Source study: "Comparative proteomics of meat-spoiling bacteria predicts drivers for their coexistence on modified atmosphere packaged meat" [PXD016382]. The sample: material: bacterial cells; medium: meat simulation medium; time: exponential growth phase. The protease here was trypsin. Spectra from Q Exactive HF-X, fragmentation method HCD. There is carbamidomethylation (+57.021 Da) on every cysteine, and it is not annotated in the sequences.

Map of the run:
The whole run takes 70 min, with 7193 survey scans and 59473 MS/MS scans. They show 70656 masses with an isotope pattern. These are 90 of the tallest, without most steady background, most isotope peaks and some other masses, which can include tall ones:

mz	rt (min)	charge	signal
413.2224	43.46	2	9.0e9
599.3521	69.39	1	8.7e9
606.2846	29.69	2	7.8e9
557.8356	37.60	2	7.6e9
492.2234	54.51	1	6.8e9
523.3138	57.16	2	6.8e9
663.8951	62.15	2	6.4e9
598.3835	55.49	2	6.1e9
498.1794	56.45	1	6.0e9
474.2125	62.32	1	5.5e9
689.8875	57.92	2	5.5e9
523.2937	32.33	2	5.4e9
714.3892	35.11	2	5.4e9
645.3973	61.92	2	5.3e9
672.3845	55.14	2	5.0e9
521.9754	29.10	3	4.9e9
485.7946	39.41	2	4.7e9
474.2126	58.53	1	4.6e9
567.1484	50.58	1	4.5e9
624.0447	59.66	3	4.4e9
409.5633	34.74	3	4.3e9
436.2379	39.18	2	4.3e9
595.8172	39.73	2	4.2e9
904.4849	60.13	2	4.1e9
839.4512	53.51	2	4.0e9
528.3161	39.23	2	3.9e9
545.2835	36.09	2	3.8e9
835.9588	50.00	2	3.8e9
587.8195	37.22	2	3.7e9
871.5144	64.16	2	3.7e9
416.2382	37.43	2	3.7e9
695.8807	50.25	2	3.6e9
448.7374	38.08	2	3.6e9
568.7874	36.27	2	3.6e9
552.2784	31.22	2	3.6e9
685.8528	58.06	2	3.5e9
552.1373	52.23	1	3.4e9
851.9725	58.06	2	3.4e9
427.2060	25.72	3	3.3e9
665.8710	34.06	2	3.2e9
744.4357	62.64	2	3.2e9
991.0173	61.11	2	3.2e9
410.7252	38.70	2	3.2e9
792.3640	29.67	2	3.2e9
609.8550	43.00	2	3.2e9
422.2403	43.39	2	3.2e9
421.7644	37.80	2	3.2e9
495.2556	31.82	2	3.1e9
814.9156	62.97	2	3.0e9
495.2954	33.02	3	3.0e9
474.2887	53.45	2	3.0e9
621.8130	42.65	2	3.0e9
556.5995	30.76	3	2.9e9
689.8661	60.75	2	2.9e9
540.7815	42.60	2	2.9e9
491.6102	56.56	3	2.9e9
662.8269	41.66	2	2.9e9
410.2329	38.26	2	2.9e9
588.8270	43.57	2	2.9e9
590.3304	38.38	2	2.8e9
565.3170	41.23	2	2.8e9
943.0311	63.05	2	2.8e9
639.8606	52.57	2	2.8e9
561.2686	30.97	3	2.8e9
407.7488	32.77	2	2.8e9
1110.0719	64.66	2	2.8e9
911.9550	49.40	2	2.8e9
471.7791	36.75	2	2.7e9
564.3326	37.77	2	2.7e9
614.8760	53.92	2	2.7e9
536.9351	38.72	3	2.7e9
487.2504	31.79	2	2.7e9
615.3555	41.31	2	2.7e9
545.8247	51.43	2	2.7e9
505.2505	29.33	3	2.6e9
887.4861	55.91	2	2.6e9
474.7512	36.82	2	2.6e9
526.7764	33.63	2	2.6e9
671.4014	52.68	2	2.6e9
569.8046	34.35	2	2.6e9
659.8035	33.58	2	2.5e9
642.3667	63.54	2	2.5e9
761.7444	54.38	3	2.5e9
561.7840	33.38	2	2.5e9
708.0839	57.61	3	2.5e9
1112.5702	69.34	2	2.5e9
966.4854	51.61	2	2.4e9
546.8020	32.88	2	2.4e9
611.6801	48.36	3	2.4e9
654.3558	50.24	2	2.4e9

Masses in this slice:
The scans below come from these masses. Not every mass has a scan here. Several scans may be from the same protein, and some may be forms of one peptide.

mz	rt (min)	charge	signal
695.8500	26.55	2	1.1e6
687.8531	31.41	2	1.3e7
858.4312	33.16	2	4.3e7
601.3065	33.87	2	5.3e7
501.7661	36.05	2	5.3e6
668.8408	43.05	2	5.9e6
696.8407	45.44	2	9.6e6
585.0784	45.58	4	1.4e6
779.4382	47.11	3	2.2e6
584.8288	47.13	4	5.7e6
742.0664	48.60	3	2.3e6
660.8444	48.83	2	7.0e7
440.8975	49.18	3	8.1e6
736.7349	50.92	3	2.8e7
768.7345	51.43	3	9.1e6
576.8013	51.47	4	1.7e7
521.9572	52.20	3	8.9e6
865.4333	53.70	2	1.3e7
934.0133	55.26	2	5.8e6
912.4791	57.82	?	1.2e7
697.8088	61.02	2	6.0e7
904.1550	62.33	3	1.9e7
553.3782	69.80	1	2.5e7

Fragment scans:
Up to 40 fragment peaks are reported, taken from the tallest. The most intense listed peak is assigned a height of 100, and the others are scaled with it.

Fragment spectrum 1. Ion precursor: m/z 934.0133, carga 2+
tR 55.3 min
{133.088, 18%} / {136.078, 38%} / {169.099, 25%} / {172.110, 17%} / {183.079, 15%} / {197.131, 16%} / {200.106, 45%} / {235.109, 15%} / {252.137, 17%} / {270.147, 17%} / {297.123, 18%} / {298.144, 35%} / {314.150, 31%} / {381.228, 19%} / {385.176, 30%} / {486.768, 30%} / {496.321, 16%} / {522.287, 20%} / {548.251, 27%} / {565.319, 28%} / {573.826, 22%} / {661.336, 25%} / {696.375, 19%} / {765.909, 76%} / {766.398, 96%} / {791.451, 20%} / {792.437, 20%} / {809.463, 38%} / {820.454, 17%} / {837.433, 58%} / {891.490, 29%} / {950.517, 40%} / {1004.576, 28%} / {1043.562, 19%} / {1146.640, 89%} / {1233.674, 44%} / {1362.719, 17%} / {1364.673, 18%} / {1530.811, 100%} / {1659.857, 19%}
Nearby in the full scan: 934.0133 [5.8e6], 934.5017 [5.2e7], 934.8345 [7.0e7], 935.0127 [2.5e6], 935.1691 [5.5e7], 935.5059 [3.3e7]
Explained peaks: imm Y at 136.08 | y8 at 891.49 | y9 at 1004.58 | b2-H2O at 169.10 | y7 at 820.45
Peptide matches:
1) VSNYATNLLATTQETLK (prob. 0.60)
2) something else (prob. 0.40)
Source protein: Flotillin (CKN69_01455, A0A2R7ZYP2), if the peptide is right

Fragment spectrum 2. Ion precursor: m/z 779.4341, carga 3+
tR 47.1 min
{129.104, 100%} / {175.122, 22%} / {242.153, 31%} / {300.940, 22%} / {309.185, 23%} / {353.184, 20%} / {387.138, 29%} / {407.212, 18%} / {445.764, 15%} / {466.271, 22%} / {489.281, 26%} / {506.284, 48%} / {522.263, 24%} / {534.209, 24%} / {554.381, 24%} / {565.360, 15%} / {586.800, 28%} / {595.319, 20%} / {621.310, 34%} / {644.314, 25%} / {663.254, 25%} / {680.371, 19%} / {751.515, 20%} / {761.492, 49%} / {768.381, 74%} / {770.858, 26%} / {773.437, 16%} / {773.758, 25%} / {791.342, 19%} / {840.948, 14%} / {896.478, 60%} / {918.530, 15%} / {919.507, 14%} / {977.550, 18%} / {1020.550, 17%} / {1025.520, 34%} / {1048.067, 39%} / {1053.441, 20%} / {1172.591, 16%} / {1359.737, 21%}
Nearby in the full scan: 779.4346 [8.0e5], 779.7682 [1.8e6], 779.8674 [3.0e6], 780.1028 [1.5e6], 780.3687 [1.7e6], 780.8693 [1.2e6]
Explained peaks: y1-H2O at 129.10 | y19^2 at 1048.07 | b9^2 at 489.28 | prec-NH3^3 at 773.76 | y12 at 1359.74 | y12^2 at 680.37 | b9 at 977.55 | y9 at 1020.55 | prec-H2O^3 at 773.44 | b8^2 at 445.76 | y8 at 919.51 | y15^2 at 840.95
Peptide matches:
1) KILETAPHSPELTAENLTMIK (prob. 0.90)
Source protein: Peptidase M16 (CKN69_12490, A0A2R8A1J8)

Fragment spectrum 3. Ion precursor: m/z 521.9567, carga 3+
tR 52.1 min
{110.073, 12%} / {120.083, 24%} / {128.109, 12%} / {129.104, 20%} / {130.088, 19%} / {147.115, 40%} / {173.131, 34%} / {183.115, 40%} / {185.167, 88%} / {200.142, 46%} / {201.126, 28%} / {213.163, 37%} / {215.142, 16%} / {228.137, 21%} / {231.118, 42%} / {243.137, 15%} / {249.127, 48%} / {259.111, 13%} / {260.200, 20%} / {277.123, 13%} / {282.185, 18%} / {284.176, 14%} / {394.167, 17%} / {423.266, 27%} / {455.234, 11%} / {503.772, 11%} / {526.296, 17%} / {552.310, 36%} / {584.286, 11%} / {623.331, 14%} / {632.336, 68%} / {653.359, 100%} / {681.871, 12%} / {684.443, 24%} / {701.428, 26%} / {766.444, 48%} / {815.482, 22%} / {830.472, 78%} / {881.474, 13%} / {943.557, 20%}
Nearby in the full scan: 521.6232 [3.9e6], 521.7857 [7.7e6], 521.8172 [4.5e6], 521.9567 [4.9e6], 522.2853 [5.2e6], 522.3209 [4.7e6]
Explained peaks: y11^2 at 632.34 | y1 at 147.12 | b2-H2O at 183.12 | a2 at 173.13 | b2 at 201.13 | imm F at 120.08 | y1-H2O at 129.10 | y1-NH3 at 130.09 | b3-H2O at 282.19 | y11-H2O^2 at 623.33 | y2 at 284.18 | y7 at 881.47 | y12^2 at 681.87 | imm H at 110.07
Peptide matches:
1) VTVPDGIAHFLEHK as its M+1 isotope (prob. 0.90)
Source protein: Peptidase M16 (CKN69_12490, A0A2R8A1J8)

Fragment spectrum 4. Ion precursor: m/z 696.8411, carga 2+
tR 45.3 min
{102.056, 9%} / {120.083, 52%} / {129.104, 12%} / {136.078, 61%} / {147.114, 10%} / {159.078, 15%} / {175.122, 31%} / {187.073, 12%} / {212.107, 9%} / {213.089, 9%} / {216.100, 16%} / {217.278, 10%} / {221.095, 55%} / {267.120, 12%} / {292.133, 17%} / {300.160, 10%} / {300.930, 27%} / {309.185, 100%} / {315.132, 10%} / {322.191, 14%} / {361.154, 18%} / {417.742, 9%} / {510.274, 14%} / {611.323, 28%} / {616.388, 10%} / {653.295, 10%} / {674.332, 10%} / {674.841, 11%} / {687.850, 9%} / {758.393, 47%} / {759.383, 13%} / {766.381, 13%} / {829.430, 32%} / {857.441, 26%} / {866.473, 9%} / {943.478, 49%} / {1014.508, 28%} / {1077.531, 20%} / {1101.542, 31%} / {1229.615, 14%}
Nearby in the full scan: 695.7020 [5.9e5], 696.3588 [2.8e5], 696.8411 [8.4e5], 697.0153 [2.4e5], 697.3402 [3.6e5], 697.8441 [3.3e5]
Explained peaks: imm Y at 136.08 | b2 at 221.10 | imm F at 120.08 | y8 at 943.48 | y6 at 758.39 | y7 at 829.43 | y10 at 1101.54 | y1 at 175.12 | y9 at 1014.51 | y5 at 611.32 | b4-H2O at 361.15 | b3 at 292.13 | int. GAS at 216.10 | int. AS at 159.08 | y4 at 510.27 | y12 at 1229.62
Peptide matches:
1) YGASANAFTSFTR (prob. 0.99)
Source protein: Peptidase M16 (CKN69_12490, A0A2R8A1J8)

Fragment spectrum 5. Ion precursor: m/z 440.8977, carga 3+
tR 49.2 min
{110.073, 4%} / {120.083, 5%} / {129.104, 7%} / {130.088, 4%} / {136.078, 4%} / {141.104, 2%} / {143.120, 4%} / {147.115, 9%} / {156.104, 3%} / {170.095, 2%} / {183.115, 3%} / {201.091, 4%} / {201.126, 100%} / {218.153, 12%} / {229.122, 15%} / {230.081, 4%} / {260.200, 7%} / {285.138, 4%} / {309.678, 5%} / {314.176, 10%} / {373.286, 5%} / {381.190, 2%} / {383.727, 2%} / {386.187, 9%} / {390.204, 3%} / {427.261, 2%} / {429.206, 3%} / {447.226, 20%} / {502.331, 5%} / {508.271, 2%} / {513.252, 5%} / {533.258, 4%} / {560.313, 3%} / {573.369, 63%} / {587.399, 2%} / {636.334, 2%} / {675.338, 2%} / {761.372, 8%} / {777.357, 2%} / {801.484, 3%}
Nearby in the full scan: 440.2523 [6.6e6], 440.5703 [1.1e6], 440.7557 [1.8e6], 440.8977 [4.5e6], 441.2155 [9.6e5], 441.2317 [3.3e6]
Explained peaks: y2-NH3 at 201.13 | y5 at 447.23 | int. ID at 229.12 | y2 at 218.15 | y1 at 147.12 | b3 at 386.19 | b6 at 761.37 | y1-H2O at 129.10 | imm F at 120.08 | int. HFID at 513.25 | imm H at 110.07 | b4 at 533.26 | y1-NH3 at 130.09 | int. GGD at 230.08 | int. FH at 285.14 | y6 at 560.31 | y4 at 390.20 | y7 at 675.34 | b6^2 at 381.19
Peptide matches:
1) TFHFIDIGGDAK (prob. 0.99)
Source protein: Peptidase M16 (CKN69_12490, A0A2R8A1J8)

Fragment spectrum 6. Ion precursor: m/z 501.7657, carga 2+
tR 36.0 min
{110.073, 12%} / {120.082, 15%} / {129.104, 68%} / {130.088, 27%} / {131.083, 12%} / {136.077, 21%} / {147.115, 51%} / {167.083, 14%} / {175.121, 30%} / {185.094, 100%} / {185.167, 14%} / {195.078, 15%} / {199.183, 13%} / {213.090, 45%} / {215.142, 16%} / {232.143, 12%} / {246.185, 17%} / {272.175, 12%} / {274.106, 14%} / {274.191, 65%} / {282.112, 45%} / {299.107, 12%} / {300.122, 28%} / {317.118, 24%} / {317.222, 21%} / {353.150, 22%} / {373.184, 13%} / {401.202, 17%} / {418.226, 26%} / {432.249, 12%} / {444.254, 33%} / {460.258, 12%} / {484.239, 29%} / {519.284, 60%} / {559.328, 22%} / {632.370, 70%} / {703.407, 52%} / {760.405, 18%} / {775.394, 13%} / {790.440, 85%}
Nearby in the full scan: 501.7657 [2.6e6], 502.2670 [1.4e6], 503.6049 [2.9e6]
Explained peaks: a2 at 185.09 | y8 at 790.44 | y6 at 632.37 | y1-H2O at 129.10 | y5 at 519.28 | y7 at 703.41 | y1 at 147.12 | b3-H2O at 282.11 | b2 at 213.09 | y9^2 at 444.25 | b3 at 300.12 | y1-NH3 at 130.09 | b4-H2O at 353.15 | y3 at 317.22 | y2 at 246.19 | b2-H2O at 195.08 | int. SDA at 274.11 | y4 at 432.25
Peptide matches:
1) DPSALSDAVK (prob. 0.99)
Source protein: Peptidase M16 (CKN69_12490, A0A2R8A1J8)

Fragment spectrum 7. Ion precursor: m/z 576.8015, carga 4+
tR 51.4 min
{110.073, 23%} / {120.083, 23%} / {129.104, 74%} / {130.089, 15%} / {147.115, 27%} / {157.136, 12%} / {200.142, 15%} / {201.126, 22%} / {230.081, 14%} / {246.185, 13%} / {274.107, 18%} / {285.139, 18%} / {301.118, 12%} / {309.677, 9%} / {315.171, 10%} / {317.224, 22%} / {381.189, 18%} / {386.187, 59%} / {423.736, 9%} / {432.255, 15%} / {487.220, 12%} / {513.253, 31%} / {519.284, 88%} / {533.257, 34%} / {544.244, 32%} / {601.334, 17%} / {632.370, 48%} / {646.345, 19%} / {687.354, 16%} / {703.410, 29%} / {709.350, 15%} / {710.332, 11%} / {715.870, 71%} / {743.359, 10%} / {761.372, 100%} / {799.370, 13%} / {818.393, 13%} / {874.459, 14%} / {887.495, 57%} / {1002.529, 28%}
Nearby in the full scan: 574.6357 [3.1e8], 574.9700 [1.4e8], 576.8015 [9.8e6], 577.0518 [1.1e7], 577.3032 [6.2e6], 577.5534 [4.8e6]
Compared with scan 5, this peptide measures about 983.51 Da heavier. Recurring here: scan 5's b3, b4, b6, b6^2 and y1.
Explained peaks: b6 at 761.37 | y5 at 519.28 | y1-H2O at 129.10 | y15^2 at 715.87 | b3 at 386.19 | y9 at 887.50 | y6 at 632.37 | b4 at 533.26 | int. HFID at 513.25 | y7 at 703.41 | y10 at 1002.53 | y1 at 147.12 | imm H at 110.07 | imm F at 120.08 | int. LS at 201.13 | y3 at 317.22 | b5 at 646.35 | int. FH at 285.14 | b6^2 at 381.19 | int. SDA at 274.11 | y12^2 at 601.33 | y14^2 at 687.35 | int. AK at 200.14 | y1-NH3 at 130.09 | b13^2 at 709.35 | y4 at 432.26 | int. GGD at 230.08 | b7 at 874.46 | y2 at 246.19 | int. GGDA at 301.12 | b6-H2O at 743.36 | int. DAK at 315.17
Peptide matches:
1) TFHFIDIGGDAKDPSALSDAVK (prob. 0.99)
Source protein: Peptidase M16 (CKN69_12490, A0A2R8A1J8)

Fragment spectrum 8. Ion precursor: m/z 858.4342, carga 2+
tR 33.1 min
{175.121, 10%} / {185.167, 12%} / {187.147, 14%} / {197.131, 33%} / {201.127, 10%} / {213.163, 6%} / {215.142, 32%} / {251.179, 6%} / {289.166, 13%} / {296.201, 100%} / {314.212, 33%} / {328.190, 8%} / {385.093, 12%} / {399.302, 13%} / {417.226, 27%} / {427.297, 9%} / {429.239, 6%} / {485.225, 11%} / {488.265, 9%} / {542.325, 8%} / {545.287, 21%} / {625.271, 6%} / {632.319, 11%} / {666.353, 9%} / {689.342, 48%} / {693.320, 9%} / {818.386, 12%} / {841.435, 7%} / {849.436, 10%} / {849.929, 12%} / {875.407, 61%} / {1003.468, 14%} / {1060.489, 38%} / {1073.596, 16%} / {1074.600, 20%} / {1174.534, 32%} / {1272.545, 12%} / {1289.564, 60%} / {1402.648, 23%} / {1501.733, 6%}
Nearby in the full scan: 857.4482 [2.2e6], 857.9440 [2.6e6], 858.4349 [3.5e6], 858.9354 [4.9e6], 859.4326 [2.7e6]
Explained peaks: b3-H2O at 296.20 | y10 at 875.41 | y14 at 1289.56 | y8 at 689.34 | y12 at 1060.49 | b2-H2O at 197.13 | b3 at 314.21 | y13 at 1174.53 | b2 at 215.14 | y4 at 417.23 | y15 at 1402.65 | y6 at 545.29 | a2 at 187.15 | y11 at 1003.47 | y2 at 289.17 | a4 at 399.30 | int. VI-CO at 185.17 | y14-NH3 at 1272.55 | y9 at 818.39 | y7 at 632.32 | y1 at 175.12 | int. TV at 201.13 | b4 at 427.30 | y15-NH3^2 at 693.32 | y5 at 488.27 | b5 at 542.33 | int. VID at 328.19 | int. TVID at 429.24 | int. VI at 213.16
Peptide matches:
1) ITVIDNGQGEGSGAGANR (prob. 0.99)
Source protein: Flotillin (CKN69_01455, A0A2R7ZYP2)

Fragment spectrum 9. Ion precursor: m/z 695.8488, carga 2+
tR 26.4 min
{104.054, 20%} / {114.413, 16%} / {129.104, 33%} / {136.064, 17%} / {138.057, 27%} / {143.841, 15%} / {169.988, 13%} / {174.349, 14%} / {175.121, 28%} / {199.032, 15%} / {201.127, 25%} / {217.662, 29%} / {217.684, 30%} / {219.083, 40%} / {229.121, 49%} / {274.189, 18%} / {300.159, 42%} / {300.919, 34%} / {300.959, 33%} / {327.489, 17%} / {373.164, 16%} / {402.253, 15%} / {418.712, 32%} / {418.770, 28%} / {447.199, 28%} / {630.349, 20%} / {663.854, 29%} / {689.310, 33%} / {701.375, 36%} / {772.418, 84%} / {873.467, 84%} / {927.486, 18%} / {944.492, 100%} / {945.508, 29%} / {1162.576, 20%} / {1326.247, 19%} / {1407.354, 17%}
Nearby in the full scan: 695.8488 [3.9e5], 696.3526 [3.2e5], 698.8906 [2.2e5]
Explained peaks: y9 at 944.49 | y7 at 772.42 | y8 at 873.47 | b2 at 229.12 | b3 at 300.16 | int. AM[Oxidation] at 219.08 | y6 at 701.38 | prec-CH4SO^2 at 663.85 | b4 at 447.20 | y1 at 175.12 | a2 at 201.13 | imm M at 104.05 | y11 at 1162.58 | y2 at 274.19 | y9-NH3 at 927.49 | y3 at 402.25
Peptide matches:
1) VEAM[Oxidation]ATANANQVR (prob. 0.99)
Source protein: Flotillin (CKN69_01455, A0A2R7ZYP2)

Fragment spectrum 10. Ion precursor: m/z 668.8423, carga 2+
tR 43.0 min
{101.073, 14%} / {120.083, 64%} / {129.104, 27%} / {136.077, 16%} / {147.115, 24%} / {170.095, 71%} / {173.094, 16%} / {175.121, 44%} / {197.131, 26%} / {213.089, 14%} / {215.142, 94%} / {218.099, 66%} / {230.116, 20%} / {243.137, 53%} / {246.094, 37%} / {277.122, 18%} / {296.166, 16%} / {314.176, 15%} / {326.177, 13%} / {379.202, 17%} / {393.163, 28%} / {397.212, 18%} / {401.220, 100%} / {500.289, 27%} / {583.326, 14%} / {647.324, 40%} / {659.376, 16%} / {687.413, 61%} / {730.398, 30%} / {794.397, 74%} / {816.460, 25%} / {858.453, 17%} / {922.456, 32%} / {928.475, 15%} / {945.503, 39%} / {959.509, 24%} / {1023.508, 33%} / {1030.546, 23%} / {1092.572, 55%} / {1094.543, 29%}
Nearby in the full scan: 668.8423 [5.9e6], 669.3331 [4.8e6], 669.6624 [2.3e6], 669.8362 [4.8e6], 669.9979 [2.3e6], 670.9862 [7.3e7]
Explained peaks: y3 at 401.22 | a2 at 215.14 | y6 at 794.40 | imm F at 120.08 | b2 at 243.14 | y1 at 175.12 | y5 at 647.32 | y8 at 1023.51 | y7 at 922.46 | y6-CH4SO at 730.40 | y9 at 1094.54 | y4 at 500.29 | int. VP at 197.13 | y8-CH4SO at 959.51 | y9-CH4SO at 1030.55 | int. TQ at 230.12 | b4-H2O at 397.21 | y7-CH4SO at 858.45 | b3-H2O at 296.17 | int. AT at 173.09 | b3 at 314.18 | imm Q at 101.07 | y5-CH4SO at 583.33 | int. VPE at 326.18
Peptide matches:
1) ELATQFM[Oxidation]VPER (prob. 0.99)
Source protein: Peptidase M16 (CKN69_12490, A0A2R8A1J8)
Likely also present: NMFEEPTQTLK [z=2] - y1 at 147.12 | b2 at 246.09 | b3 at 393.16 | y6 at 687.41 | y7 at 816.46 | y8 at 945.50 | y9 at 1092.57

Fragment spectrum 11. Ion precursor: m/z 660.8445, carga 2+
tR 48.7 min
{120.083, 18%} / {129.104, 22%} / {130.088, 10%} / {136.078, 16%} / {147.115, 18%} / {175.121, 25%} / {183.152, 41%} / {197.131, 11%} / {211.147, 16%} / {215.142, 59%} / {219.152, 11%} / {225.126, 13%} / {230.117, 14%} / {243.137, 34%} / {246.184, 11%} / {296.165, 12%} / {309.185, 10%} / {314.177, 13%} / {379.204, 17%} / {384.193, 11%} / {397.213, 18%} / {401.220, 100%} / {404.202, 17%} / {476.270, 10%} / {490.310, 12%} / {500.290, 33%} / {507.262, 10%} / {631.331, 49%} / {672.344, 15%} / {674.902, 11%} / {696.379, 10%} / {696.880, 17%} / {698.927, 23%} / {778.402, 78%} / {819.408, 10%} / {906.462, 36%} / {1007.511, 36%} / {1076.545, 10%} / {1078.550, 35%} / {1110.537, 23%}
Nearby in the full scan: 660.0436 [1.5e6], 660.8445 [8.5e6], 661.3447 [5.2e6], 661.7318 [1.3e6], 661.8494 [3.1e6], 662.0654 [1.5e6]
Compared with scan 10, the neutral mass is about 16.00 Da lighter. The peaks in common include scan 10's b2, b3, y1, y3 and y4. Moved by the same mass: that scan's y5 to 631.33, y6 to 778.40, y7 to 906.46, y8 to 1007.51, y9 to 1078.55.
Explained peaks: y3 at 401.22 | y6 at 778.40 | a2 at 215.14 | y5 at 631.33 | y7 at 906.46 | y8 at 1007.51 | y9 at 1078.55 | b2 at 243.14 | y4 at 500.29 | y1 at 175.12 | imm F at 120.08 | b4-H2O at 397.21 | b6-H2O at 672.34 | int. TQ at 230.12 | b3 at 314.18 | b2-H2O at 225.13 | b3-H2O at 296.17 | int. VP at 197.13 | y3-NH3 at 384.19
Peptide matches:
1) ELATQFMVPER (prob. 0.99)
Source protein: Peptidase M16 (CKN69_12490, A0A2R8A1J8)

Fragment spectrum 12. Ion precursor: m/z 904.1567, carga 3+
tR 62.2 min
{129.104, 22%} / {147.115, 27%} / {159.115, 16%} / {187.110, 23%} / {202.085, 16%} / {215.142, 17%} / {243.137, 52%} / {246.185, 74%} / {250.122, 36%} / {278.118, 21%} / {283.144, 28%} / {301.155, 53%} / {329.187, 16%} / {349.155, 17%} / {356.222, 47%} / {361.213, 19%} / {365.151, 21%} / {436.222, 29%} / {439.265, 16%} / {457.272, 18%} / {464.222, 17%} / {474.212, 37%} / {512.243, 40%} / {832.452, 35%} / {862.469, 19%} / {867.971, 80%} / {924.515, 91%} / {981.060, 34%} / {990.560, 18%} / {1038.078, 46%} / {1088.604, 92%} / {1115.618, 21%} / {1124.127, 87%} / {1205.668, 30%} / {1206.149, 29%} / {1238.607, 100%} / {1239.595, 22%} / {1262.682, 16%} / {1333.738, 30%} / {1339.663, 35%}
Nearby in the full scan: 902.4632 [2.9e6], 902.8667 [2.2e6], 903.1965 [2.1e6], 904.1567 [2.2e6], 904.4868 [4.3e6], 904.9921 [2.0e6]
Explained peaks: y20^2 at 1088.60 | y17^2 at 924.52 | y21^2 at 1124.13 | y16^2 at 867.97 | y2 at 246.19 | b3 at 301.16 | y19^2 at 1038.08 | int. NY-CO at 250.12 | y15^2 at 832.45 | y18^2 at 981.06 | y12 at 1333.74 | a4 at 436.22 | b3-H2O at 283.14 | y1 at 147.12 | b2 at 187.11 | y1-H2O at 129.10 | int. NY at 278.12 | int. SNY at 365.15 | y21-NH3^2 at 1115.62 | y8 at 862.47 | y3 at 361.21 | y4-NH3 at 457.27 | y9 at 990.56 | int. NYA at 349.16 | int. TL at 215.14 | b4 at 464.22 | int. TNL at 329.19 | int. SN at 202.09 | a2 at 159.12 | y23^2 at 1262.68
Peptide matches:
1) VSNYATNLLATTQETLKETTGLDVK (prob. 0.99)
Source protein: Flotillin (CKN69_01455, A0A2R7ZYP2)

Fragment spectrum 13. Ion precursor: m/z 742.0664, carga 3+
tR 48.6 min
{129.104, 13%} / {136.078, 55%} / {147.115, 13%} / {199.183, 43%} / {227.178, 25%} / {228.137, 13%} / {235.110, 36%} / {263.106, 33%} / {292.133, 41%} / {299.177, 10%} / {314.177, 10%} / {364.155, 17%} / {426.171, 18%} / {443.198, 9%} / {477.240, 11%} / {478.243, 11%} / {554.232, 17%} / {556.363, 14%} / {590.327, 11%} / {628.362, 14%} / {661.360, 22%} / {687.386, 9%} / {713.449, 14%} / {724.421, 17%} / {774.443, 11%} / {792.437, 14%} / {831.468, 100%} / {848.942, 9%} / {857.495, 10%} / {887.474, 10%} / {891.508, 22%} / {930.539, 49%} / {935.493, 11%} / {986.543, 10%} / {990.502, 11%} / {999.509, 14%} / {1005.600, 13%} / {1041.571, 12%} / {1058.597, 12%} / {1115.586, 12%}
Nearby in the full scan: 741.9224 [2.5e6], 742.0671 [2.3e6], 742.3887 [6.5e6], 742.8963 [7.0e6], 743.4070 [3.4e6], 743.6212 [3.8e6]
Explained peaks: a2 at 199.18 | b2 at 227.18 | y18^2 at 999.51 | y1 at 147.12 | y1-H2O at 129.10 | y18-H2O^2 at 990.50 | y8 at 935.49 | y15^2 at 848.94
Peptide matches:
1) ILETAPHSPELTAENLTM[Oxidation]IK (prob. 0.60)
2) something else (prob. 0.40)
Source protein: Peptidase M16 (CKN69_12490, A0A2R8A1J8), if the peptide is right
Likely also present: LNAAEEAVQEAAIR [z=2] - b2 at 228.14 | b3 at 299.18 | y6 at 687.39 | y8 at 857.50 | y9 at 986.54 | y10 at 1115.59

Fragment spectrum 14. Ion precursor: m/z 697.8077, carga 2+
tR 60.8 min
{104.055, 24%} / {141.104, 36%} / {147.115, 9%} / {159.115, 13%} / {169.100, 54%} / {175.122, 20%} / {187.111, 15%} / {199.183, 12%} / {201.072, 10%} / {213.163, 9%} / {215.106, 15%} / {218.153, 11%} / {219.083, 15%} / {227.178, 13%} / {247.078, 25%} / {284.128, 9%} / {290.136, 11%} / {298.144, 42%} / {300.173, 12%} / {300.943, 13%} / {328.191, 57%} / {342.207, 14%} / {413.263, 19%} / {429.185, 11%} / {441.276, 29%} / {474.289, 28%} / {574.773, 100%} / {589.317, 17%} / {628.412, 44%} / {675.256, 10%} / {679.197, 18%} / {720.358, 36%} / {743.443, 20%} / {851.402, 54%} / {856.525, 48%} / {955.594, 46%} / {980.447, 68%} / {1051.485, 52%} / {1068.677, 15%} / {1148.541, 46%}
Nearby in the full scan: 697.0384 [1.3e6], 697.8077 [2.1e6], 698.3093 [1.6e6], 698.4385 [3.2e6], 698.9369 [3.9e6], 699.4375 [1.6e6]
Explained peaks: y9^2 at 574.77 | y7 at 980.45 | int. PA at 169.10 | y6 at 851.40 | y8 at 1051.49 | y9 at 1148.54 | int. PAE at 298.14 | int. PA-CO at 141.10 | y5 at 720.36 | y3 at 474.29 | b2 at 247.08 | imm M at 104.06 | y1 at 175.12 | y4 at 589.32 | a2 at 219.08 | int. WI at 300.17 | int. PAEM at 429.19 | b6 at 675.26 | int. DPA at 284.13
Peptide matches:
1) MDPAEMMDWIR (prob. 0.99)
Source protein: Peptidase M16 (CKN69_12490, A0A2R8A1J8)
Likely also present: VDLLVLDPTIVAK [z=2] - y1 at 147.12 | b2 at 215.11 | y2 at 218.15 | b3 at 328.19 | b4 at 441.28 | y6 at 628.41 | y7 at 743.44 | y8 at 856.53 | y9 at 955.59 | y10 at 1068.68

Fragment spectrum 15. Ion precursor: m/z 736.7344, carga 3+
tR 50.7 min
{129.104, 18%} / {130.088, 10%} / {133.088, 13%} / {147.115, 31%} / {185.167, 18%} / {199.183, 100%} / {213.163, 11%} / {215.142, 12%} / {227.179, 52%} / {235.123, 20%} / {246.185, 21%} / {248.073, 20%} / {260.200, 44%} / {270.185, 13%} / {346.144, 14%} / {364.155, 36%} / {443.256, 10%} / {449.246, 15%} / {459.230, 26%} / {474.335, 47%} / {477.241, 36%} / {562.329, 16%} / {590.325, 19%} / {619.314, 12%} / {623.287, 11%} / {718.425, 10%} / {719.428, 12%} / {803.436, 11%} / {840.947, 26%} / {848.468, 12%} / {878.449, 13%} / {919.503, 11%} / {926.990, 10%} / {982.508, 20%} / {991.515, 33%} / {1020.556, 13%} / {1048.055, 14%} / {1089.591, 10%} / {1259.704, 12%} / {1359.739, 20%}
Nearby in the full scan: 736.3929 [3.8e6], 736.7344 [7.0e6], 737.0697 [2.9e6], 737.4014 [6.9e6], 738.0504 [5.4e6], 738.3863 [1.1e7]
Relative to scan 2, the neutral mass is about 128.10 Da lighter. Shared peaks include that scan's y8, y9, y12, y15^2 and y19^2.
Explained peaks: a2 at 199.18 | b2 at 227.18 | y2 at 260.20 | y18^2 at 991.52 | y1 at 147.12 | y15^2 at 840.95 | y12 at 1359.74 | y18-H2O^2 at 982.51 | int. PH at 235.12 | y1-H2O at 129.10 | y19^2 at 1048.06 | y9 at 1020.56 | int. LT at 215.14 | y6 at 719.43 | y7 at 848.47 | y8 at 919.50 | y17^2 at 926.99 | y1-NH3 at 130.09
Peptide matches:
1) ILETAPHSPELTAENLTMIK (prob. 0.99)
Source protein: Peptidase M16 (CKN69_12490, A0A2R8A1J8)

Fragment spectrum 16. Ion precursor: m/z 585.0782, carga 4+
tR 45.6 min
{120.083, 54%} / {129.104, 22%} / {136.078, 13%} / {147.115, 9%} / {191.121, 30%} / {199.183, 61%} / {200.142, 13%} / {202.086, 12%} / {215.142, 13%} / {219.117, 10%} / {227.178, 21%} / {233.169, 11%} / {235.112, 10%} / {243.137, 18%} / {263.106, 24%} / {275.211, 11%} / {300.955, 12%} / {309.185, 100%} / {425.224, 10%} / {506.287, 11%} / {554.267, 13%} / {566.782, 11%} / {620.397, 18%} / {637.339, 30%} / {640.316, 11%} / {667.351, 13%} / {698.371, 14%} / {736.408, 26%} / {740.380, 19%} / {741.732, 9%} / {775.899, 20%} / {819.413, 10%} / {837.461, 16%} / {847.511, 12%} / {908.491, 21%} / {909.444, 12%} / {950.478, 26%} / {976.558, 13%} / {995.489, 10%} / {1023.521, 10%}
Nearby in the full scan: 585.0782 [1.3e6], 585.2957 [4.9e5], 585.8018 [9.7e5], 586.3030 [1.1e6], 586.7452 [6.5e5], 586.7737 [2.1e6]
Explained peaks: a2 at 199.18 | y1-H2O at 129.10 | b2 at 227.18 | y5 at 620.40 | y8 at 976.56 | y7 at 847.51 | y2 at 275.21 | b8^2 at 425.22 | y1 at 147.12 | y20^3 at 741.73
Peptide matches:
1) ILETAPHSPELTAENLTMIKK as its M+1 isotope (prob. 0.90)
Source protein: Peptidase M16 (CKN69_12490, A0A2R8A1J8)

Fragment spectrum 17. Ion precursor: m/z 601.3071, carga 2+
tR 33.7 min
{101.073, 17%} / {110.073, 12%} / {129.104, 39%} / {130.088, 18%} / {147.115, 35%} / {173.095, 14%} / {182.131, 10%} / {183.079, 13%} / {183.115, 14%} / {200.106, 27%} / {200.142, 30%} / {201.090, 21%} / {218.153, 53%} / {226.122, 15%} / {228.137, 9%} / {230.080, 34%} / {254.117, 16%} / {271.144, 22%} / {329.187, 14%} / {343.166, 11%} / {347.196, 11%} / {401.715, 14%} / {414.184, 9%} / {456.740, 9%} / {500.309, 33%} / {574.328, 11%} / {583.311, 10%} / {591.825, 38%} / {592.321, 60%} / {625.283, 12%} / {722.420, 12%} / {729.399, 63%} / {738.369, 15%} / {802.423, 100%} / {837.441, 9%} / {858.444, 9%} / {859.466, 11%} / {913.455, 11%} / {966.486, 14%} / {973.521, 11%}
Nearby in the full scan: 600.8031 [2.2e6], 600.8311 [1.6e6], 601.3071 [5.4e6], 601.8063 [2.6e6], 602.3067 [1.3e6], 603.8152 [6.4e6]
Explained peaks: y7 at 802.42 | y1-H2O at 129.10 | y1 at 147.12 | int. AAQ at 271.14 | b2 at 201.09 | y1-NH3 at 130.09 | imm Q at 101.07 | b3-H2O at 254.12 | y7^2 at 401.72 | a2 at 173.10 | b2-H2O at 183.08 | y8-NH3 at 913.46 | y5 at 574.33 | y8-H2O^2 at 456.74 | int. PMAN at 414.18
Peptide matches:
1) EAAQPMANIEK (prob. 0.90)
Source protein: Flotillin (CKN69_01455, A0A2R7ZYP2)

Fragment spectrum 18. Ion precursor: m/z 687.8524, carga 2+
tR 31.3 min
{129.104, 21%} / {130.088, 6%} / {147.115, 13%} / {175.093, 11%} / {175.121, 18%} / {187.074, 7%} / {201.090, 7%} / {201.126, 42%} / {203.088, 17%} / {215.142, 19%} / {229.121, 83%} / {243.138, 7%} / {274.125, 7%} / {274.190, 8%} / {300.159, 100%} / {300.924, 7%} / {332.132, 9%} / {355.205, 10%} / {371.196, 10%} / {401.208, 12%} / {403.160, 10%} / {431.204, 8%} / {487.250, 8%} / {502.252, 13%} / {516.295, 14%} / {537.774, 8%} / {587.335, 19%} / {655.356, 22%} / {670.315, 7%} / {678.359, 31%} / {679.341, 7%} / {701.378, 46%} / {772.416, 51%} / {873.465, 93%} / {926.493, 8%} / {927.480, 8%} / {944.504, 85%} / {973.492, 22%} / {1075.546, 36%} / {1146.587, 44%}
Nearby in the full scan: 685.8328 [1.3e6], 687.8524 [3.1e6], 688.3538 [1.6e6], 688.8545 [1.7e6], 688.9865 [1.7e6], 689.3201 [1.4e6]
Against scan 9, the neutral mass is about 15.99 Da lighter. The peaks in common include scan 9's b2, b3, y1, y2, y6, y7, y8 and y9. Moved by the same mass: scan 9's b4 to 431.20, y11 to 1146.59.
Explained peaks: b3 at 300.16 | y8 at 873.47 | y9 at 944.50 | b2 at 229.12 | y7 at 772.42 | y6 at 701.38 | y11 at 1146.59 | a2 at 201.13 | y10 at 1075.55 | y5 at 587.34 | y1 at 175.12 | int. AM at 203.09 | y4 at 516.30 | int. AM-CO at 175.09 | int. EAM at 332.13 | y9-H2O at 926.49 | y9-NH3 at 927.48 | b4 at 431.20 | y2 at 274.19 | int. EA at 201.09 | int. AMA at 274.13 | prec-NH3^2 at 679.34
Peptide matches:
1) VEAMATANANQVR (prob. 0.99)
Source protein: Flotillin (CKN69_01455, A0A2R7ZYP2)

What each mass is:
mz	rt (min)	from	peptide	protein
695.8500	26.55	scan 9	VEAM[Oxidation]ATANANQVR	Flotillin (A0A2R7ZYP2)
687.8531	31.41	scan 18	VEAMATANANQVR	Flotillin (A0A2R7ZYP2)
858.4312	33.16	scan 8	ITVIDNGQGEGSGAGANR	Flotillin (A0A2R7ZYP2)
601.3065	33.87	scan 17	EAAQPMANIEK	Flotillin (A0A2R7ZYP2)
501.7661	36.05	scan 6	DPSALSDAVK	Peptidase M16 (A0A2R8A1J8)
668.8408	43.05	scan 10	ELATQFM[Oxidation]VPER	Peptidase M16 (A0A2R8A1J8)
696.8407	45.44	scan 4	YGASANAFTSFTR	Peptidase M16 (A0A2R8A1J8)
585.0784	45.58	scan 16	ILETAPHSPELTAENLTMIKK as its M+1 isotope	Peptidase M16 (A0A2R8A1J8)
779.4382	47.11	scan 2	KILETAPHSPELTAENLTMIK	Peptidase M16 (A0A2R8A1J8)
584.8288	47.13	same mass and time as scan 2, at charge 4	KILETAPHSPELTAENLTMIK	Peptidase M16 (A0A2R8A1J8)
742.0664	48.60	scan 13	ILETAPHSPELTAENLTM[Oxidation]IK (uncertain)	Peptidase M16 (A0A2R8A1J8), if the peptide is right
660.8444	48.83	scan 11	ELATQFMVPER	Peptidase M16 (A0A2R8A1J8)
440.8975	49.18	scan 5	TFHFIDIGGDAK	Peptidase M16 (A0A2R8A1J8)
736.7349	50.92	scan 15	ILETAPHSPELTAENLTMIK	Peptidase M16 (A0A2R8A1J8)
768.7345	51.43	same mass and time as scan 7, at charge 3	TFHFIDIGGDAKDPSALSDAVK	Peptidase M16 (A0A2R8A1J8)
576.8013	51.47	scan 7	TFHFIDIGGDAKDPSALSDAVK	Peptidase M16 (A0A2R8A1J8)
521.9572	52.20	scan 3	VTVPDGIAHFLEHK as its M+1 isotope	Peptidase M16 (A0A2R8A1J8)
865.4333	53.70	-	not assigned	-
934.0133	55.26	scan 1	VSNYATNLLATTQETLK (uncertain)	Flotillin (A0A2R7ZYP2), if the peptide is right
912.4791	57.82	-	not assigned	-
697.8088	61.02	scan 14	MDPAEMMDWIR	Peptidase M16 (A0A2R8A1J8)
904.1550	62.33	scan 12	VSNYATNLLATTQETLKETTGLDVK	Flotillin (A0A2R7ZYP2)
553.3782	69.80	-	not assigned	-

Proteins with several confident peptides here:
- Scans 2, 3, 4, 5, 6, 7, 10, 11, 14, 15 and 16: 10 peptides of Peptidase M16 (CKN69_12490, A0A2R8A1J8). These scans cover residues 59-72, 88-100, 208-218, 319-362 and 409-419 of its 433 residues. Scan 13 may belong here too.
- Scans 8, 9, 12, 17 and 18: 4 peptides of Flotillin (CKN69_01455, A0A2R7ZYP2). These scans cover residues 348-360 and 410-463 of its 485 residues. Scan 1 may belong here too.